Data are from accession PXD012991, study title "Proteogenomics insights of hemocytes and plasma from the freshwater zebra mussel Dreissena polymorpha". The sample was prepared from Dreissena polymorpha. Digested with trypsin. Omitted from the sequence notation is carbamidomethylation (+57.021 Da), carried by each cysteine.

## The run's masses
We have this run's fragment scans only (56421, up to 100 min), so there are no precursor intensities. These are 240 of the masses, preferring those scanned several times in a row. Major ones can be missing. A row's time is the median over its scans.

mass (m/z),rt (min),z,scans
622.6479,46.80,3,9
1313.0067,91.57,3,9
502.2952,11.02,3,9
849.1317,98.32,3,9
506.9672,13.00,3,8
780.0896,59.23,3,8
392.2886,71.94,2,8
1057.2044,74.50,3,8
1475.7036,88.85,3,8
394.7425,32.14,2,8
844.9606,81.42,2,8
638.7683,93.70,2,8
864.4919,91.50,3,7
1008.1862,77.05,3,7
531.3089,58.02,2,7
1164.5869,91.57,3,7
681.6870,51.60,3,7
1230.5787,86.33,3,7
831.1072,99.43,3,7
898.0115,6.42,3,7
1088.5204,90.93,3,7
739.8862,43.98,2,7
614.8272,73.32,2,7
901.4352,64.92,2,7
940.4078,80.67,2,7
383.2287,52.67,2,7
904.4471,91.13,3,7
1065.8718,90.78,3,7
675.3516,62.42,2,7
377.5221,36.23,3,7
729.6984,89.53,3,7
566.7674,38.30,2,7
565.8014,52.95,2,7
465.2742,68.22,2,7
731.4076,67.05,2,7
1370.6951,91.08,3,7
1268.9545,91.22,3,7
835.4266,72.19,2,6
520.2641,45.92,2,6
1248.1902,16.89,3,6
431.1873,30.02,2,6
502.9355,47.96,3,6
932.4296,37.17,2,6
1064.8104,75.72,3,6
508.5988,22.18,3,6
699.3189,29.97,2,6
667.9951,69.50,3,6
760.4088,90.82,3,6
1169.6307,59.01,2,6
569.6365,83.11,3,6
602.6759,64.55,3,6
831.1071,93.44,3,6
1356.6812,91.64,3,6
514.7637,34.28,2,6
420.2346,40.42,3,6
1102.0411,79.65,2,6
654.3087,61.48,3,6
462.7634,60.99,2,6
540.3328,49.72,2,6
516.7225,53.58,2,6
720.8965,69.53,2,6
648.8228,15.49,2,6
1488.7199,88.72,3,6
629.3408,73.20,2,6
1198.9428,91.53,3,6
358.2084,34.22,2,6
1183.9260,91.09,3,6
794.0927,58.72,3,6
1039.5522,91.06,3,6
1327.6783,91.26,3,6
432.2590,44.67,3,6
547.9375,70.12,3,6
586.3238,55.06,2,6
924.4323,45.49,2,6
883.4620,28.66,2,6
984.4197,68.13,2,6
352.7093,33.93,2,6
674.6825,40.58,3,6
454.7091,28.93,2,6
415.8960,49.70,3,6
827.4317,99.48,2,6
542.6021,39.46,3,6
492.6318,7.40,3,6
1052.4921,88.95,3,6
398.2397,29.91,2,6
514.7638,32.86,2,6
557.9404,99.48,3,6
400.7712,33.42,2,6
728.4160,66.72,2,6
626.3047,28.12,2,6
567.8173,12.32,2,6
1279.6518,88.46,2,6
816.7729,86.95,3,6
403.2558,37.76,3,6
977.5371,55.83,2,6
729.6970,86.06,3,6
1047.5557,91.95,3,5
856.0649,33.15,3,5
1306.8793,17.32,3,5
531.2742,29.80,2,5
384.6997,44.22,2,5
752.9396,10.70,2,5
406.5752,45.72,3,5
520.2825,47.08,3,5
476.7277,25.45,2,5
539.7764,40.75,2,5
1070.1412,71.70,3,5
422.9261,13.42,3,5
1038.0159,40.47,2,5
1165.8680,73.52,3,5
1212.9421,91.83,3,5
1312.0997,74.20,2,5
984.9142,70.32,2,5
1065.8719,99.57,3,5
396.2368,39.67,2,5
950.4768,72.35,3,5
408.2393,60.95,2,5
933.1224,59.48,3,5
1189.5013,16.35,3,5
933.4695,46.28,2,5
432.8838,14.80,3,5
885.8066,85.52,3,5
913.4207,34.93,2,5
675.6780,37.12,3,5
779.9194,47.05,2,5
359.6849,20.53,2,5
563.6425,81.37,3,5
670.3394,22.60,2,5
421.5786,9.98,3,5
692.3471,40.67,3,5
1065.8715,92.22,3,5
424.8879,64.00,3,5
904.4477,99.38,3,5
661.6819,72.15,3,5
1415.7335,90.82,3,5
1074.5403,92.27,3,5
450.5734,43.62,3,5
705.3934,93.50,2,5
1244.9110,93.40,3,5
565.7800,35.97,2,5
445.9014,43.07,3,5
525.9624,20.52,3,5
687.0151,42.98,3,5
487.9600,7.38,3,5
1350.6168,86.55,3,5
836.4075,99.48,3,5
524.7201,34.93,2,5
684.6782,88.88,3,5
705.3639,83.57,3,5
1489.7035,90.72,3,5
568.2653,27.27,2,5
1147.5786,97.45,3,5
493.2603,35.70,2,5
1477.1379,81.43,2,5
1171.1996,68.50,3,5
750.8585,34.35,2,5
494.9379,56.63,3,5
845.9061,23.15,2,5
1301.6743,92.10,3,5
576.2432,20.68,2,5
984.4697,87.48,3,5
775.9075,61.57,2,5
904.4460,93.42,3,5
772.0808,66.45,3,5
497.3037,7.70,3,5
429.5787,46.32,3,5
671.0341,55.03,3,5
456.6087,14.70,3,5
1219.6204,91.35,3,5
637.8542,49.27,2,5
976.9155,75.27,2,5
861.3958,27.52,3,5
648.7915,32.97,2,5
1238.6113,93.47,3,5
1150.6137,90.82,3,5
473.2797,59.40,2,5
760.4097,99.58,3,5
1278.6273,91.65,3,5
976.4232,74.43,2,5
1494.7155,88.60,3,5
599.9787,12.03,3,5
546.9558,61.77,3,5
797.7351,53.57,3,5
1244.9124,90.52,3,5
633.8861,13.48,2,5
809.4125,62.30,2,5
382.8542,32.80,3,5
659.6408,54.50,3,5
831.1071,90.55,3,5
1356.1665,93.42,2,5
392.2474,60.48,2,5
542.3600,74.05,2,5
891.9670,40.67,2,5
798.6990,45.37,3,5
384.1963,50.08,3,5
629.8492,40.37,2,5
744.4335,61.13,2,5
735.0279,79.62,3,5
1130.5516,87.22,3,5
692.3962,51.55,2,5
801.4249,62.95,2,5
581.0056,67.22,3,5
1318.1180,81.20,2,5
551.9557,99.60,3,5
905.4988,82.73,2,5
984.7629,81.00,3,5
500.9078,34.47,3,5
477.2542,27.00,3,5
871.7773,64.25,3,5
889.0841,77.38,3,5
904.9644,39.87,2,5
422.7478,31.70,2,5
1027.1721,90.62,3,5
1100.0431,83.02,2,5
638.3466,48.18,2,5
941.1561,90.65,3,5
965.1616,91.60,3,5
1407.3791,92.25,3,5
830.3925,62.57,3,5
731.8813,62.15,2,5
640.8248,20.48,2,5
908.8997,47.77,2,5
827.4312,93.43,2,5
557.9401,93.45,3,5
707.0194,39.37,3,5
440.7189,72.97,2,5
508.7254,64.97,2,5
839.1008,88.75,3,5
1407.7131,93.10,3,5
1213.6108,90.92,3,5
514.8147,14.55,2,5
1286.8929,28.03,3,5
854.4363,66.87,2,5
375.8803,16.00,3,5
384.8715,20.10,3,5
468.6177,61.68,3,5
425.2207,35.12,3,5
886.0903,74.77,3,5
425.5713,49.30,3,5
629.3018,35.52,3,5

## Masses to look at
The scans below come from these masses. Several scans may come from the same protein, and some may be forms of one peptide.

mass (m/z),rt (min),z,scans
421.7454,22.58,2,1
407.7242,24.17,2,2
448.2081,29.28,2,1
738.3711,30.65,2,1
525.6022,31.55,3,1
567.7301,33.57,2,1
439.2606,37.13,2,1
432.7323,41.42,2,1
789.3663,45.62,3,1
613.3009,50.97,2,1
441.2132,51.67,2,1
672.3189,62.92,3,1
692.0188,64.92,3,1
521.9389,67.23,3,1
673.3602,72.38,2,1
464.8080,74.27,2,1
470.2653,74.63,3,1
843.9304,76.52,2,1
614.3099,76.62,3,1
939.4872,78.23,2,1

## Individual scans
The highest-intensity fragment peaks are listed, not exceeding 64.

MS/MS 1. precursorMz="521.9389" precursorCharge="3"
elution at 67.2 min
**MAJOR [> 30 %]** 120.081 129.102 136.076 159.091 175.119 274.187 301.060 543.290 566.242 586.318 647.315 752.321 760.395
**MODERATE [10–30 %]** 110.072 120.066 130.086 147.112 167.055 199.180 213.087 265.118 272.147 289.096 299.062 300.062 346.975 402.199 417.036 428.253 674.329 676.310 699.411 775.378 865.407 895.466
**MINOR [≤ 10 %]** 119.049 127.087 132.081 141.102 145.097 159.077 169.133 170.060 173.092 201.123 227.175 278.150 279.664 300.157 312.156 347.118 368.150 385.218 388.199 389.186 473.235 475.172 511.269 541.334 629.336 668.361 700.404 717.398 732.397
Ions assigned: 274.187 [y2]; 543.290 [y5]; 175.119 [y1]; 120.081 [imm F]; 775.378 [b7]; 272.147 [y5^2+]; 676.310 [b6]; 674.329 [y6]; 388.199 [b7^2+]; 312.156 [int PDV]
Likeliest peptide: KMGFPDVIMPGDVR with an M+2 precursor
Assignment confidence: likely
From: Dedicator of cytokinesis 1 (DPMN_068051, A0A9D3Z0D1), if the peptide is right

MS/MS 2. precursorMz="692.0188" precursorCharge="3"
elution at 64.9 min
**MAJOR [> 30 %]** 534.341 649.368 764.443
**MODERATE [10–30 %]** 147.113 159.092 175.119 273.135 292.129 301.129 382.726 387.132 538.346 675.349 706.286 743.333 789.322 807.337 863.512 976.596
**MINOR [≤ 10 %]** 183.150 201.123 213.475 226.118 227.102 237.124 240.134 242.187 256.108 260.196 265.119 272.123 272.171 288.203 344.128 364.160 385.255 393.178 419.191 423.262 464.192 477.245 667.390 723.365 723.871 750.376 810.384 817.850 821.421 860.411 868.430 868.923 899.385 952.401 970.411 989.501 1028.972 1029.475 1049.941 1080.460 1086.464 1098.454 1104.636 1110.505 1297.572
Ions assigned: 764.443 [y6]; 863.512 [y7]; 175.119 [y1]; 976.596 [y8]; 807.337 [b7]; 789.322 [b7-18]; 538.346 [y4]; 292.129 [int YQ]; 382.726 [y6^2+]; 387.132 [b3]; 706.286 [b6]; 1098.454 [b9]; 288.203 [y2]; 237.124 [int TY-28]; 667.390 [y5]; 364.160 [int PEH]; 201.123 [int VT]; 265.119 [int TY]; 393.178 [int TYQ]; 477.245 [int PEHI]; 227.102 [int PE]
Likeliest peptide: CPEYGVTYQIVPEHIIR
Assignment confidence: near certain
From: Apple domain-containing protein (DPMN_077592, A0A9D3YQX1)

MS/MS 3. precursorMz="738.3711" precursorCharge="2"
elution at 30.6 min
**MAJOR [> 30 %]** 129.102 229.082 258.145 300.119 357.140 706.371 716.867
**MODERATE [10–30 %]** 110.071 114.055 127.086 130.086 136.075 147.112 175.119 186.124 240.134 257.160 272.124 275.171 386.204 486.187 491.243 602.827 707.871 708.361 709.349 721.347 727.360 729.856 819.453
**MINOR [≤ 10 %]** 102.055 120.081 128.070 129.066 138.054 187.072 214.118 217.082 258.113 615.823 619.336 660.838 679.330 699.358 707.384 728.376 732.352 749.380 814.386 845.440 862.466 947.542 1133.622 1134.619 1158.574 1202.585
Ions assigned: no assignments
Likeliest peptide: no confident match

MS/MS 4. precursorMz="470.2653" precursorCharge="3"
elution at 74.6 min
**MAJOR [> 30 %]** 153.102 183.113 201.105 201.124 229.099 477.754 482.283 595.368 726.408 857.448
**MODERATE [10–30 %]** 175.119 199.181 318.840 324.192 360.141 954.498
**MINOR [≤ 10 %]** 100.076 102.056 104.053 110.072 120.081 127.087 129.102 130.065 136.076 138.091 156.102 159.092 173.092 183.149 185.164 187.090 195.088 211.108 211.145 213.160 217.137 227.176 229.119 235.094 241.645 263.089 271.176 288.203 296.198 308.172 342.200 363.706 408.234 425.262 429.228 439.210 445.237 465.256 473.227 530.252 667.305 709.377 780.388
Ions assigned: 726.408 [y6]; 857.448 [y7]; 201.105 [int PM-28]; 201.124 [a2]; 595.368 [y5]; 482.283 [y4]; 229.099 [int PM]; 477.754 [y8^2+]; 954.498 [y8]; 360.141 [int PMM]; 175.119 [y1]; 199.181 [int LL-28]; 324.192 [b3-18]; 104.053 [imm M]; 229.119 [b2]; 429.228 [y7^2+]; 425.262 [y3]; 288.203 [y2]; 211.108 [b2-18]; 110.072 [imm H]; 308.172 [int LGH]; 211.145 [int LP]; 102.056 [a1]; 363.706 [y6^2+]; 227.176 [int LL]; 342.200 [b3]; 473.227 [int LPMM]; 667.305 [int PMMLGH]; 195.088 [int GH]; 235.094 [int MM-28]; 465.256 [y4-17]; 709.377 [y6-17]; 183.149 [int LP-28]; 263.089 [int MM]; 241.645 [y4^2+]; 439.210 [int MLGH]; 213.160 [int VL]; 408.234 [y3-17]; 185.164 [int VL-28]; 271.176 [y2-17]
Likeliest peptide: EVLLPMMLGHIR
Assignment confidence: near certain
From: Dedicator of cytokinesis 1 (DPMN_068051, A0A9D3Z0D1)

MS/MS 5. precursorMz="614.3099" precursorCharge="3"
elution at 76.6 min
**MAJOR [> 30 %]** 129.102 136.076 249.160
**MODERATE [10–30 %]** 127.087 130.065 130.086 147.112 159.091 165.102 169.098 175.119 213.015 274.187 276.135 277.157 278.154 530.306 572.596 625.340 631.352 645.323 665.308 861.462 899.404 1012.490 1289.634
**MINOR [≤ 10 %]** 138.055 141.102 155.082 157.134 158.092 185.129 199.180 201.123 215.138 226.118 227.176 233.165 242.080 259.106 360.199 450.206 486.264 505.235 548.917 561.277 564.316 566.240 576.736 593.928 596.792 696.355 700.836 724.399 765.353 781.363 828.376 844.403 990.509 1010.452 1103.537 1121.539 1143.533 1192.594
Ions assigned: 136.076 [imm Y]; 249.160 [a2]; 129.102 [y1-18]; 645.323 [y11^2+]; 276.135 [int FQ]; 1289.634 [y11]; 147.112 [y1]; 277.157 [b2]; 278.154 [y2]; 665.308 [int PAMEHV]; 861.462 [y7]; 130.086 [y1-17]; 625.340 [y5]; 169.098 [int PA]; 185.129 [int AL]; 566.240 [int PAMEH]; 157.134 [int AL-28]; 700.836 [y12-17^2+]; 141.102 [int PA-28]; 990.509 [y8]; 1121.539 [y9]; 724.399 [y6]; 596.792 [y10^2+]; 226.118 [int QP]; 1192.594 [y10]; 1103.537 [y9-18]; 561.277 [y9^2+]
Likeliest peptide: YIFQPAMEHVYALMK
Assignment confidence: near certain
From: Regulator of G-protein signaling 7 (DPMN_034342, A0A9D4M6N8)

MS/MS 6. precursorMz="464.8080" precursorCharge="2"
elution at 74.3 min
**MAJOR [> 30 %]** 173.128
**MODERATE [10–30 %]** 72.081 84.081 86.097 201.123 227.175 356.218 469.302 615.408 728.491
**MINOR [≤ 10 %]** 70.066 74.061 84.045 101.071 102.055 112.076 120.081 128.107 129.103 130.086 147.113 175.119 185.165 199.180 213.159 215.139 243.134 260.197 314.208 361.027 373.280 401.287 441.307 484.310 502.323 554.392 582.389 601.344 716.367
Ions assigned: 173.128 [a2]; 86.097 [imm L/I]; 728.491 [y6]; 201.123 [b2]; 356.218 [int ILE]; 72.081 [imm V]; 615.408 [y5]; 227.175 [int IL]; 84.081 [imm K-17]; 469.302 [int ILEL]; 147.113 [y1]; 185.165 [int VI-28]; 243.134 [int LE]; 373.280 [y3]; 199.180 [int IL-28]; 129.103 [y1-18]; 260.197 [y2]; 502.323 [y4]; 74.061 [a1]; 130.086 [y1-17]; 84.045 [imm E-18]; 314.208 [b3]; 213.159 [int VI]; 484.310 [y4-18]; 215.139 [int LE-28]; 102.055 [imm E]
Likeliest peptide: TVILELLK
Assignment confidence: near certain
From: Importin N-terminal domain-containing protein (DPMN_100118, A0A9D4LGQ8)

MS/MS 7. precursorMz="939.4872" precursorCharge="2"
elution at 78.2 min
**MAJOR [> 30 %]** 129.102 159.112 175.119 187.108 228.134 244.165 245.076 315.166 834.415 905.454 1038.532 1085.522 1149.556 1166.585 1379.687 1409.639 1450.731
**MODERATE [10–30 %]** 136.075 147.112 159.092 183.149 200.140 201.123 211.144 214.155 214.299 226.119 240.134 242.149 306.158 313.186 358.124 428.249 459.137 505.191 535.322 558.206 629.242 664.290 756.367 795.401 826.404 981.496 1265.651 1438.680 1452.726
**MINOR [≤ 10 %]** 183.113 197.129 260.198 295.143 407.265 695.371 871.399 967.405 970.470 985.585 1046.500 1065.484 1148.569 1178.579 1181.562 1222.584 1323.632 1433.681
Ions assigned: 315.166 [b3]; 129.102 [y1-18]; 1038.532 [y9]; 1166.585 [y10]; 1149.556 [y10-17]; 1450.731 [y13]; 187.108 [b2]; 1379.687 [y12]; 159.112 [a2]; 147.112 [y1]; 1265.651 [y11]; 795.401 [y6]; 428.249 [b4]; 981.496 [y8]; 535.322 [y4]; 313.186 [int QIA]; 1148.569 [y10-18]; 407.265 [y3]; 695.371 [b7-17]; 260.198 [y2]
Likeliest peptide: SVQIANVQGSVMEQFLK
Assignment confidence: very likely
From: Importin N-terminal domain-containing protein (DPMN_100118, A0A9D4LGQ8)

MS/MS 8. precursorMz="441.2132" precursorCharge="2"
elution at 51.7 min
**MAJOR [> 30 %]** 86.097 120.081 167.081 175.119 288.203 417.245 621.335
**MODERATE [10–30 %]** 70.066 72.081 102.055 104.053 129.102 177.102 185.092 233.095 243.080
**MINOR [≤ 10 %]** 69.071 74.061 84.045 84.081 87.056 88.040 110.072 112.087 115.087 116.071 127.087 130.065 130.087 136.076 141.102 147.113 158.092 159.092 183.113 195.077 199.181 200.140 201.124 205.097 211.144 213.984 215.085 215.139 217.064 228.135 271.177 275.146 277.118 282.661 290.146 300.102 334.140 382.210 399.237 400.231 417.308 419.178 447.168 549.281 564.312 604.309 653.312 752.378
Ions assigned: 86.097 [imm L/I]; 120.081 [imm F]; 621.335 [y5]; 288.203 [y2]; 417.245 [y3]; 175.119 [y1]; 177.102 [int GF-28]; 233.095 [a2]; 104.053 [imm M]; 243.080 [b2-18]; 102.055 [a1]; 205.097 [int GF]; 158.092 [y1-17]; 564.312 [y4]; 271.177 [y2-17]; 84.045 [imm E-18]; 399.237 [y3-18]; 334.140 [int GFE]; 282.661 [y4^2+]; 112.087 [imm R-17]; 277.118 [int FE]; 604.309 [y5-17]; 752.378 [y6]; 447.168 [b4-18]; 300.102 [b3-18]
Likeliest peptide: EMGFEIR
Assignment confidence: near certain
From: Dedicator of cytokinesis 1 (DPMN_068051, A0A9D3Z0D1)

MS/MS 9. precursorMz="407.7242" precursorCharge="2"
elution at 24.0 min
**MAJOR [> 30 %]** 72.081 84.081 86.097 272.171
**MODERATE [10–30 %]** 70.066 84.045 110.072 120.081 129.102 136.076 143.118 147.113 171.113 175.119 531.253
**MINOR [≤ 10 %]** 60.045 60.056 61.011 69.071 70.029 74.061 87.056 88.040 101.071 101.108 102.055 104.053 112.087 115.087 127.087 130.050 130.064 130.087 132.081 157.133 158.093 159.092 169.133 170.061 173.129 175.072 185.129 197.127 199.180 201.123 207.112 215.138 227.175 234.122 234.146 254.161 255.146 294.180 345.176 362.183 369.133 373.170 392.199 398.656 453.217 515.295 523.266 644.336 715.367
Ions assigned: 272.171 [y2]; 86.097 [imm L/I]; 72.081 [imm V]; 143.118 [a2]; 175.119 [y1]; 70.066 [imm P]; 171.113 [b2]; 531.253 [y5]; 157.133 [int AI-28]; 644.336 [y6]; 88.040 [imm D]; 255.146 [y2-17]; 60.045 [imm S]; 112.087 [imm R-17]; 373.170 [int IGSD]; 254.161 [y2-18]; 185.129 [int AI]; 158.093 [y1-17]; 715.367 [y7]
Likeliest peptide: VAIGSDPR
Assignment confidence: likely
From: Regulator of G-protein signaling 7 (DPMN_034342, A0A9D4M6N8), if the peptide is right

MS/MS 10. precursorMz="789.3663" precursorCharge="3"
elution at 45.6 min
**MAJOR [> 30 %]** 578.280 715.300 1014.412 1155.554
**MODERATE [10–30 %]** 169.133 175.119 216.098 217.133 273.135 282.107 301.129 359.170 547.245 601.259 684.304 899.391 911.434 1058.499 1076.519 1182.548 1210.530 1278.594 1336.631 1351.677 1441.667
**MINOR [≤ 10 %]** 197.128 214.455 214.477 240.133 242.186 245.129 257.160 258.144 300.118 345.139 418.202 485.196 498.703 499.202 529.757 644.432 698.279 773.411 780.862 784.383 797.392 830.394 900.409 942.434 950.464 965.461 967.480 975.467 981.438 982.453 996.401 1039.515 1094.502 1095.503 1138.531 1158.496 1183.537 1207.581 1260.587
Ions assigned: 1155.554 [y9]; 1014.412 [b9]; 715.300 [b6]; 578.280 [y9^2+]; 684.304 [y5]; 1210.530 [b11]; 301.129 [b5^2+]; 359.170 [int PFN]; 175.119 [y1]; 282.107 [int PSD-18]; 911.434 [y7]; 169.133 [int PV-28]; 601.259 [b5]; 899.391 [b8]; 547.245 [y4]; 1058.499 [y8]; 1351.677 [y11]; 217.133 [int PF-28]; 418.202 [y3]; 300.118 [int PSD]; 529.757 [y8^2+]; 1138.531 [y9-17]; 996.401 [b9-18]; 797.392 [y6]; 499.202 [b9-17^2+]; 498.703 [b9-18^2+]; 245.129 [int PF]; 698.279 [b6-17]; 197.128 [int PV]
Likeliest peptide: DREAENPSDPVPFNIHEQDR with an M+1 precursor
Assignment confidence: near certain
From: Importin N-terminal domain-containing protein (DPMN_100118, A0A9D4LGQ8)

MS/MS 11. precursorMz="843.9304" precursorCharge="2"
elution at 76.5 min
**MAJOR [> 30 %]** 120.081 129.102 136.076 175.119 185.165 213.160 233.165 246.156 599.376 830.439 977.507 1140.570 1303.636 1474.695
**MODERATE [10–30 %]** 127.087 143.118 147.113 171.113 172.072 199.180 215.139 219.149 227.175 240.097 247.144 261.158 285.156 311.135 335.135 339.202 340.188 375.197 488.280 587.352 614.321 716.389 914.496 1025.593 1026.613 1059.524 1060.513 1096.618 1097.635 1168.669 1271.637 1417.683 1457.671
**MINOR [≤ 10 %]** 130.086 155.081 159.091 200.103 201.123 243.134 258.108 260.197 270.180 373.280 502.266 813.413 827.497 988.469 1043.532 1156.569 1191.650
Ions assigned: 1140.570 [y9]; 185.165 [a2]; 977.507 [y8]; 1474.695 [y12]; 120.081 [imm F]; 136.076 [imm Y]; 830.439 [y7]; 1303.636 [y10]; 175.119 [y1]; 213.160 [b2]; 246.156 [y2]; 587.352 [y5]; 335.135 [int GNY]; 172.072 [int GN]; 488.280 [y4]; 1457.671 [y12-17]; 285.156 [int IGN]; 143.118 [int IG-28]; 215.139 [int LE-28]; 171.113 [int IG]; 375.197 [y3]; 716.389 [y6]; 1417.683 [y11]; 270.180 [b3]; 813.413 [y7-17]; 243.134 [int LE]
Likeliest peptide: VIGNYYFNEVLEAR
Assignment confidence: near certain
From: Uncharacterized protein (DPMN_087123, A0A9D4KTA5)

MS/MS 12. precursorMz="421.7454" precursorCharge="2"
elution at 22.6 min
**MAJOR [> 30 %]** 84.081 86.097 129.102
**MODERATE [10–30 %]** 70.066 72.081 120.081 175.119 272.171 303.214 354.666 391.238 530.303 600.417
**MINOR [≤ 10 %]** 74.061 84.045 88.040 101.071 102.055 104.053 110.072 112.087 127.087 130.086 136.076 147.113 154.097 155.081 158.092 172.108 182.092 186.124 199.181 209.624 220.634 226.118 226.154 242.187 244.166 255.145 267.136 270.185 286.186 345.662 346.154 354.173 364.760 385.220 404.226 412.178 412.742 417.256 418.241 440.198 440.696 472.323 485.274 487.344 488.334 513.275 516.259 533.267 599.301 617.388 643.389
Ions assigned: 86.097 [imm L/I]; 175.119 [y1]; 70.066 [imm P]; 530.303 [y4]; 272.171 [y2]; 182.092 [b2-18]; 84.045 [imm Q-17]; 513.275 [y4-17]; 101.071 [a1]; 255.145 [y2-17]; 172.108 [a2]; 643.389 [y5]; 412.742 [precursor-18^2+]; 112.087 [imm R-17]; 158.092 [y1-17]
Likeliest peptide: QAISK[+43.0058]PR
Assignment confidence: toss-up
From: Regulator of G-protein signaling 7 (DPMN_034342, A0A9D4M6N8), if the peptide is right

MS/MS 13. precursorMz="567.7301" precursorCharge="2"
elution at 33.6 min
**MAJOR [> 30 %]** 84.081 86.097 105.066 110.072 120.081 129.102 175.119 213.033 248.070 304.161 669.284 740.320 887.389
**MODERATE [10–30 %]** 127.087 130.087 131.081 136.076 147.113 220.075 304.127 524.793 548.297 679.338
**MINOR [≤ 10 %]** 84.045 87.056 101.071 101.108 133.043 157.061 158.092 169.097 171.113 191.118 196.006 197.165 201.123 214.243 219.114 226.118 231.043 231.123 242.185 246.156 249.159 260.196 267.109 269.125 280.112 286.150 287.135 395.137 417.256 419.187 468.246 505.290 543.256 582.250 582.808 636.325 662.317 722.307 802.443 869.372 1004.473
Ions assigned: 887.389 [y7]; 304.161 [y2]; 120.081 [imm F]; 740.320 [y6]; 248.070 [b2]; 175.119 [y1]; 669.284 [y5]; 136.076 [imm Y]; 220.075 [a2]; 582.250 [y4]; 84.045 [imm E-18]; 395.137 [b3]; 191.118 [int FA-28]; 158.092 [y1-17]; 133.043 [imm C(cam)]; 286.150 [y2-18]; 219.114 [int FA]; 419.187 [y3]; 869.372 [y7-18]; 287.135 [y2-17]; 722.307 [y6-18]
Likeliest peptide: SCFASYDER
Assignment confidence: near certain
From: Adenosine deaminase (DPMN_046898, A0A9D4HYM2)

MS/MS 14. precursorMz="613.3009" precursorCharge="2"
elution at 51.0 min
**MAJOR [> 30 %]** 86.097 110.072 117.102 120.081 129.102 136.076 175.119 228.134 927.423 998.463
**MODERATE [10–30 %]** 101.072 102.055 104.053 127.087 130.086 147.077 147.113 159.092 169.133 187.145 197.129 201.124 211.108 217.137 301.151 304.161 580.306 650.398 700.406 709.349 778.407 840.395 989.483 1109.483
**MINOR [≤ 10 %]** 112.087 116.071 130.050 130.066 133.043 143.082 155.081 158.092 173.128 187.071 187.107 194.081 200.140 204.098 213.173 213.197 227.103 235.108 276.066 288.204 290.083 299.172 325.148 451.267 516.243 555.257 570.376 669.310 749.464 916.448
Ions assigned: 86.097 [imm L/I]; 998.463 [y8]; 175.119 [y1]; 228.134 [b2]; 136.076 [imm Y]; 927.423 [y7]; 211.108 [b2-17]; 102.055 [imm E]; 104.053 [imm M]; 709.349 [y5]; 580.306 [y4]; 840.395 [y6]; 101.072 [imm Q]; 1109.483 [y9-17]; 200.140 [a2]; 158.092 [y1-17]; 451.267 [y3]; 299.172 [b3]; 112.087 [imm R-17]; 288.204 [y2]
Likeliest peptide: VQASMEEYLR
Assignment confidence: near certain
From: CNH domain-containing protein (DPMN_102057, A0A9D4LKJ9)

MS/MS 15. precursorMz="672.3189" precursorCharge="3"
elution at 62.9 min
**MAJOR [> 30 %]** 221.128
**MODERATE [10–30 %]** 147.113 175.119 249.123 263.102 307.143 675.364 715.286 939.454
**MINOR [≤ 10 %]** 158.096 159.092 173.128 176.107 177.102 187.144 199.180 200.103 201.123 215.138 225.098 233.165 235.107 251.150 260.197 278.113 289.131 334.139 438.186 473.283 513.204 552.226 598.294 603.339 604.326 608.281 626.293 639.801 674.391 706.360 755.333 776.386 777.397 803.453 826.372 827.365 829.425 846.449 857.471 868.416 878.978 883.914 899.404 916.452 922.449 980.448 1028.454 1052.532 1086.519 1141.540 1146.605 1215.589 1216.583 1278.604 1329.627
Ions assigned: 221.128 [a2]; 249.123 [b2]; 307.143 [y2]; 715.286 [y5]; 147.113 [y1]; 1141.540 [y9]; 1028.454 [y8]; 827.365 [y14^2+]; 899.404 [y7]; 438.186 [y3]; 552.226 [y4]; 883.914 [y15^2+]; 639.801 [y10^2+]; 201.123 [int LS]; 278.113 [int YN]; 173.128 [int LS-28]; 1278.604 [y10]; 289.131 [y2-18]; 225.098 [int SH]; 251.150 [int HL]
Likeliest peptide: TFLSNSSHLEAIYNMCK
Assignment confidence: near certain
From: Importin N-terminal domain-containing protein (DPMN_100118, A0A9D4LGQ8)

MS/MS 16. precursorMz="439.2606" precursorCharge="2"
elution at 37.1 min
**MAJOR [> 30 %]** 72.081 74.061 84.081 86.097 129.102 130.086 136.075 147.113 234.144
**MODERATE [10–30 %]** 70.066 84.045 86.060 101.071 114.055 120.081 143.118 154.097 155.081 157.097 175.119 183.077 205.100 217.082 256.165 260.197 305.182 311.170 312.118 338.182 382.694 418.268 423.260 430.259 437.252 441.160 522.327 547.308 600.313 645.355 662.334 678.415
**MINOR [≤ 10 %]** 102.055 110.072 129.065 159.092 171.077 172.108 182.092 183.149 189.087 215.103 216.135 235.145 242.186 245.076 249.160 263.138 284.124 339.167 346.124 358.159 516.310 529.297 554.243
Ions assigned: 129.102 [y1-18]; 86.097 [imm L/I]; 147.113 [y1]; 72.081 [imm V]; 84.081 [imm K-17]; 130.086 [y1-17]; 136.075 [imm Y]; 522.327 [y4]; 260.197 [y2]; 437.252 [b5-18]; 84.045 [imm Q-17]; 423.260 [y3]; 600.313 [b6-18]; 430.259 [precursor-18^2+]; 101.071 [a1]; 338.182 [b4-18]; 678.415 [y6]; 183.077 [b2-17]; 256.165 [int GVV]; 172.108 [a2]; 339.167 [b4-17]; 182.092 [b2-18]; 242.186 [y2-18]
Likeliest peptide: QAGVVYLK
Assignment confidence: very likely
From: Importin N-terminal domain-containing protein (DPMN_100118, A0A9D4LGQ8)

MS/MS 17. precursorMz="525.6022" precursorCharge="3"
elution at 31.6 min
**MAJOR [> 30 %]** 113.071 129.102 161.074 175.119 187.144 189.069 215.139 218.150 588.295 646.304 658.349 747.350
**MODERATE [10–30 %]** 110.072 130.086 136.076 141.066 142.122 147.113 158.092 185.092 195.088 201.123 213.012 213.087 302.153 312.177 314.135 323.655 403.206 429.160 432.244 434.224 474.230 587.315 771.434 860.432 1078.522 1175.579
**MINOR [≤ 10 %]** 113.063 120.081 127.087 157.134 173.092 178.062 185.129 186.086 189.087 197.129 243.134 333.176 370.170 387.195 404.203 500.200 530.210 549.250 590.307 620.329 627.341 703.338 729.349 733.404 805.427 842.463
Ions assigned: 187.144 [a2]; 129.102 [y1-18]; 215.139 [b2]; 588.295 [y10^2+]; 147.113 [y1]; 1078.522 [y9]; 1175.579 [y10]; 314.135 [int PSE]; 130.086 [y1-17]; 302.153 [y5-17^2+]; 620.329 [y5]; 370.170 [int NAPS]; 733.404 [y6]; 173.092 [y3-18^2+]; 197.129 [b2-18]
Likeliest peptide: TLNAPSEELKESEK
Assignment confidence: very likely
From: Dedicator of cytokinesis 1 (DPMN_068051, A0A9D3Z0D1)
Apparently also in the isolation window: GMITPDTDAK (2+, m/z 524.75): 189.069 [b2]; 218.150 [y2]; 333.176 [y3]; 434.224 [y4]; 549.250 [y5]; 646.304 [y6]; 747.350 [y7]; 860.432 [y8]

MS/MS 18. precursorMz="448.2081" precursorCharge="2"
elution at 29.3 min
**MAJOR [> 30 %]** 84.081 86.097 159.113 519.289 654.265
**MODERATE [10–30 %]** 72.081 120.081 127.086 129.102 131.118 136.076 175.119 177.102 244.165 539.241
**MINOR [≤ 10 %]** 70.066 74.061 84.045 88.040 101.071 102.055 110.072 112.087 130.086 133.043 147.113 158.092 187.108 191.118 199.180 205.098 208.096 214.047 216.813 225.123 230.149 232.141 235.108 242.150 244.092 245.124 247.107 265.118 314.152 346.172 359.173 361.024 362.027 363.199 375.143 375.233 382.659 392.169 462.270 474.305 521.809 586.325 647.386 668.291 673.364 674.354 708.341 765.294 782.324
Ions assigned: 86.097 [imm L/I]; 654.265 [y5]; 120.081 [imm F]; 539.241 [y4]; 175.119 [y1]; 382.659 [y6-18^2+]; 765.294 [y6-17]; 225.123 [b2-17]; 392.169 [y3]; 84.045 [imm Q-17]; 782.324 [y6]; 133.043 [imm C(cam)]; 242.150 [b2]; 112.087 [imm R-17]; 158.092 [y1-17]; 232.141 [y2]; 375.143 [y3-17]; 101.071 [imm Q]; 88.040 [imm D]
Likeliest peptide: LQDFCGR
Assignment confidence: near certain
From: Dedicator of cytokinesis 1 (DPMN_068051, A0A9D3Z0D1)

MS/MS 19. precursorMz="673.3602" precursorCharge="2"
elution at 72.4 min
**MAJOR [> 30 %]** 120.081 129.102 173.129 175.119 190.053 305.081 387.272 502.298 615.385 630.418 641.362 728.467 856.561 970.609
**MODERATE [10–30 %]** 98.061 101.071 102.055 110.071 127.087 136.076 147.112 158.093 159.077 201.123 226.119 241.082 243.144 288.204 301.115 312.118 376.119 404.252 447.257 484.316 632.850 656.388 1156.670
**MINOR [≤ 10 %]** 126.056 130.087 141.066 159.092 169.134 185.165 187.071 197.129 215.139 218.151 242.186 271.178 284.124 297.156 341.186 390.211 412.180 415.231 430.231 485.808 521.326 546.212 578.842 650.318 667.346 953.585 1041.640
Ions assigned: 728.467 [y6]; 175.119 [y1]; 387.272 [y3]; 641.362 [precursor-64^2+]; 615.385 [y5]; 190.053 [b1]; 305.081 [b2]; 970.609 [y8]; 856.561 [y7]; 502.298 [y4]; 1156.670 [y10]; 241.082 [b2-64]; 288.204 [y2]; 376.119 [b3]; 312.118 [b3-64]; 159.077 [int DA-28]; 243.144 [int NK]; 301.115 [b5-17^2+]; 158.093 [y1-17]; 1041.640 [y9]; 521.326 [y9^2+]; 187.071 [int DA]; 667.346 [b6-64]; 953.585 [y8-17]; 485.808 [y8^2+]; 271.178 [y2-17]; 242.186 [int KL]; 578.842 [y10^2+]
Likeliest peptide: [+42.0106]-M[+15.9949]DANKLIDVLR
Assignment confidence: near certain
From: Importin N-terminal domain-containing protein (DPMN_100118, A0A9D4LGQ8)

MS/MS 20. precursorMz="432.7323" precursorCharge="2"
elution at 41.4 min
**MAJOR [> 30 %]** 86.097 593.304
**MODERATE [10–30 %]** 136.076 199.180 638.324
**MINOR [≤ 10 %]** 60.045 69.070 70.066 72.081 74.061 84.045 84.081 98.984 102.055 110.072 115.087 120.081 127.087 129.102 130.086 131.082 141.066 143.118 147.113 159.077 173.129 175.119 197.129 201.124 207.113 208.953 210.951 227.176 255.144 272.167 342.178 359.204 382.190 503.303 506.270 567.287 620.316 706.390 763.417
Ions assigned: 86.097 [imm L/I]; 593.304 [b6]; 506.270 [b5]; 120.081 [imm F]; 74.061 [a1]; 159.077 [b2]; 255.144 [y2-17]; 70.066 [imm P]; 175.119 [y1]; 359.204 [y3]; 342.178 [y3-17]; 272.167 [y2]; 131.082 [a2]; 201.124 [int IS]; 706.390 [y6]; 763.417 [y7]; 173.129 [int IS-28]; 141.066 [b2-18]; 60.045 [imm S]
Likeliest peptide: TGISFSPR
Assignment confidence: near certain
From: Apple domain-containing protein (DPMN_077592, A0A9D3YQX1)

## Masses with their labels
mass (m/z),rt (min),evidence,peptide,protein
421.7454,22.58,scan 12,QAISK[+43.0058]PR (uncertain),"Regulator of G-protein signaling 7 (A0A9D4M6N8), if the peptide is right"
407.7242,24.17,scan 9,VAIGSDPR (uncertain),"Regulator of G-protein signaling 7 (A0A9D4M6N8), if the peptide is right"
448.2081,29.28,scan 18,LQDFCGR,Dedicator of cytokinesis 1 (A0A9D3Z0D1)
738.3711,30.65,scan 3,unlabelled,-
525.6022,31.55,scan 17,TLNAPSEELKESEK,Dedicator of cytokinesis 1 (A0A9D3Z0D1)
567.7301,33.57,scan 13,SCFASYDER,Adenosine deaminase (A0A9D4HYM2)
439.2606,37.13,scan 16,QAGVVYLK,Importin N-terminal domain-containing protein (A0A9D4LGQ8)
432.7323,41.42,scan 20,TGISFSPR,Apple domain-containing protein (A0A9D3YQX1)
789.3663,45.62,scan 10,DREAENPSDPVPFNIHEQDR with an M+1 precursor,Importin N-terminal domain-containing protein (A0A9D4LGQ8)
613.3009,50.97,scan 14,VQASMEEYLR,CNH domain-containing protein (A0A9D4LKJ9)
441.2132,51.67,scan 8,EMGFEIR,Dedicator of cytokinesis 1 (A0A9D3Z0D1)
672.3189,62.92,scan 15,TFLSNSSHLEAIYNMCK,Importin N-terminal domain-containing protein (A0A9D4LGQ8)
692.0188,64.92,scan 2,CPEYGVTYQIVPEHIIR,Apple domain-containing protein (A0A9D3YQX1)
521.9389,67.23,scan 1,KMGFPDVIMPGDVR with an M+2 precursor (uncertain),"Dedicator of cytokinesis 1 (A0A9D3Z0D1), if the peptide is right"
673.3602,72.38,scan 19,[+42.0106]-M[+15.9949]DANKLIDVLR,Importin N-terminal domain-containing protein (A0A9D4LGQ8)
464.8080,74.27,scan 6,TVILELLK,Importin N-terminal domain-containing protein (A0A9D4LGQ8)
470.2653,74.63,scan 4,EVLLPMMLGHIR,Dedicator of cytokinesis 1 (A0A9D3Z0D1)
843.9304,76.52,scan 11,VIGNYYFNEVLEAR,Uncharacterized protein (A0A9D4KTA5)
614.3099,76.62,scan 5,YIFQPAMEHVYALMK,Regulator of G-protein signaling 7 (A0A9D4M6N8)
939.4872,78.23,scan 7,SVQIANVQGSVMEQFLK,Importin N-terminal domain-containing protein (A0A9D4LGQ8)

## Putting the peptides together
- Scans 2 and 20: 2 peptides of Apple domain-containing protein (DPMN_077592, A0A9D3YQX1). These scans cover residues 195-202 and 210-226 of its 294 residues.
- Scans 4, 8, 17 and 18: 4 peptides of Dedicator of cytokinesis 1 (DPMN_068051, A0A9D3Z0D1). These scans cover residues 573-584, 788-794, 1103-1109 and 1122-1135 of its 1381 residues. Scan 1 may belong here too.
- Scans 6, 7, 10, 15, 16 and 19: 6 peptides of Importin N-terminal domain-containing protein (DPMN_100118, A0A9D4LGQ8). These scans cover residues 1-11, 54-61, 70-89, 542-549, 706-722 and 801-817 of its 923 residues.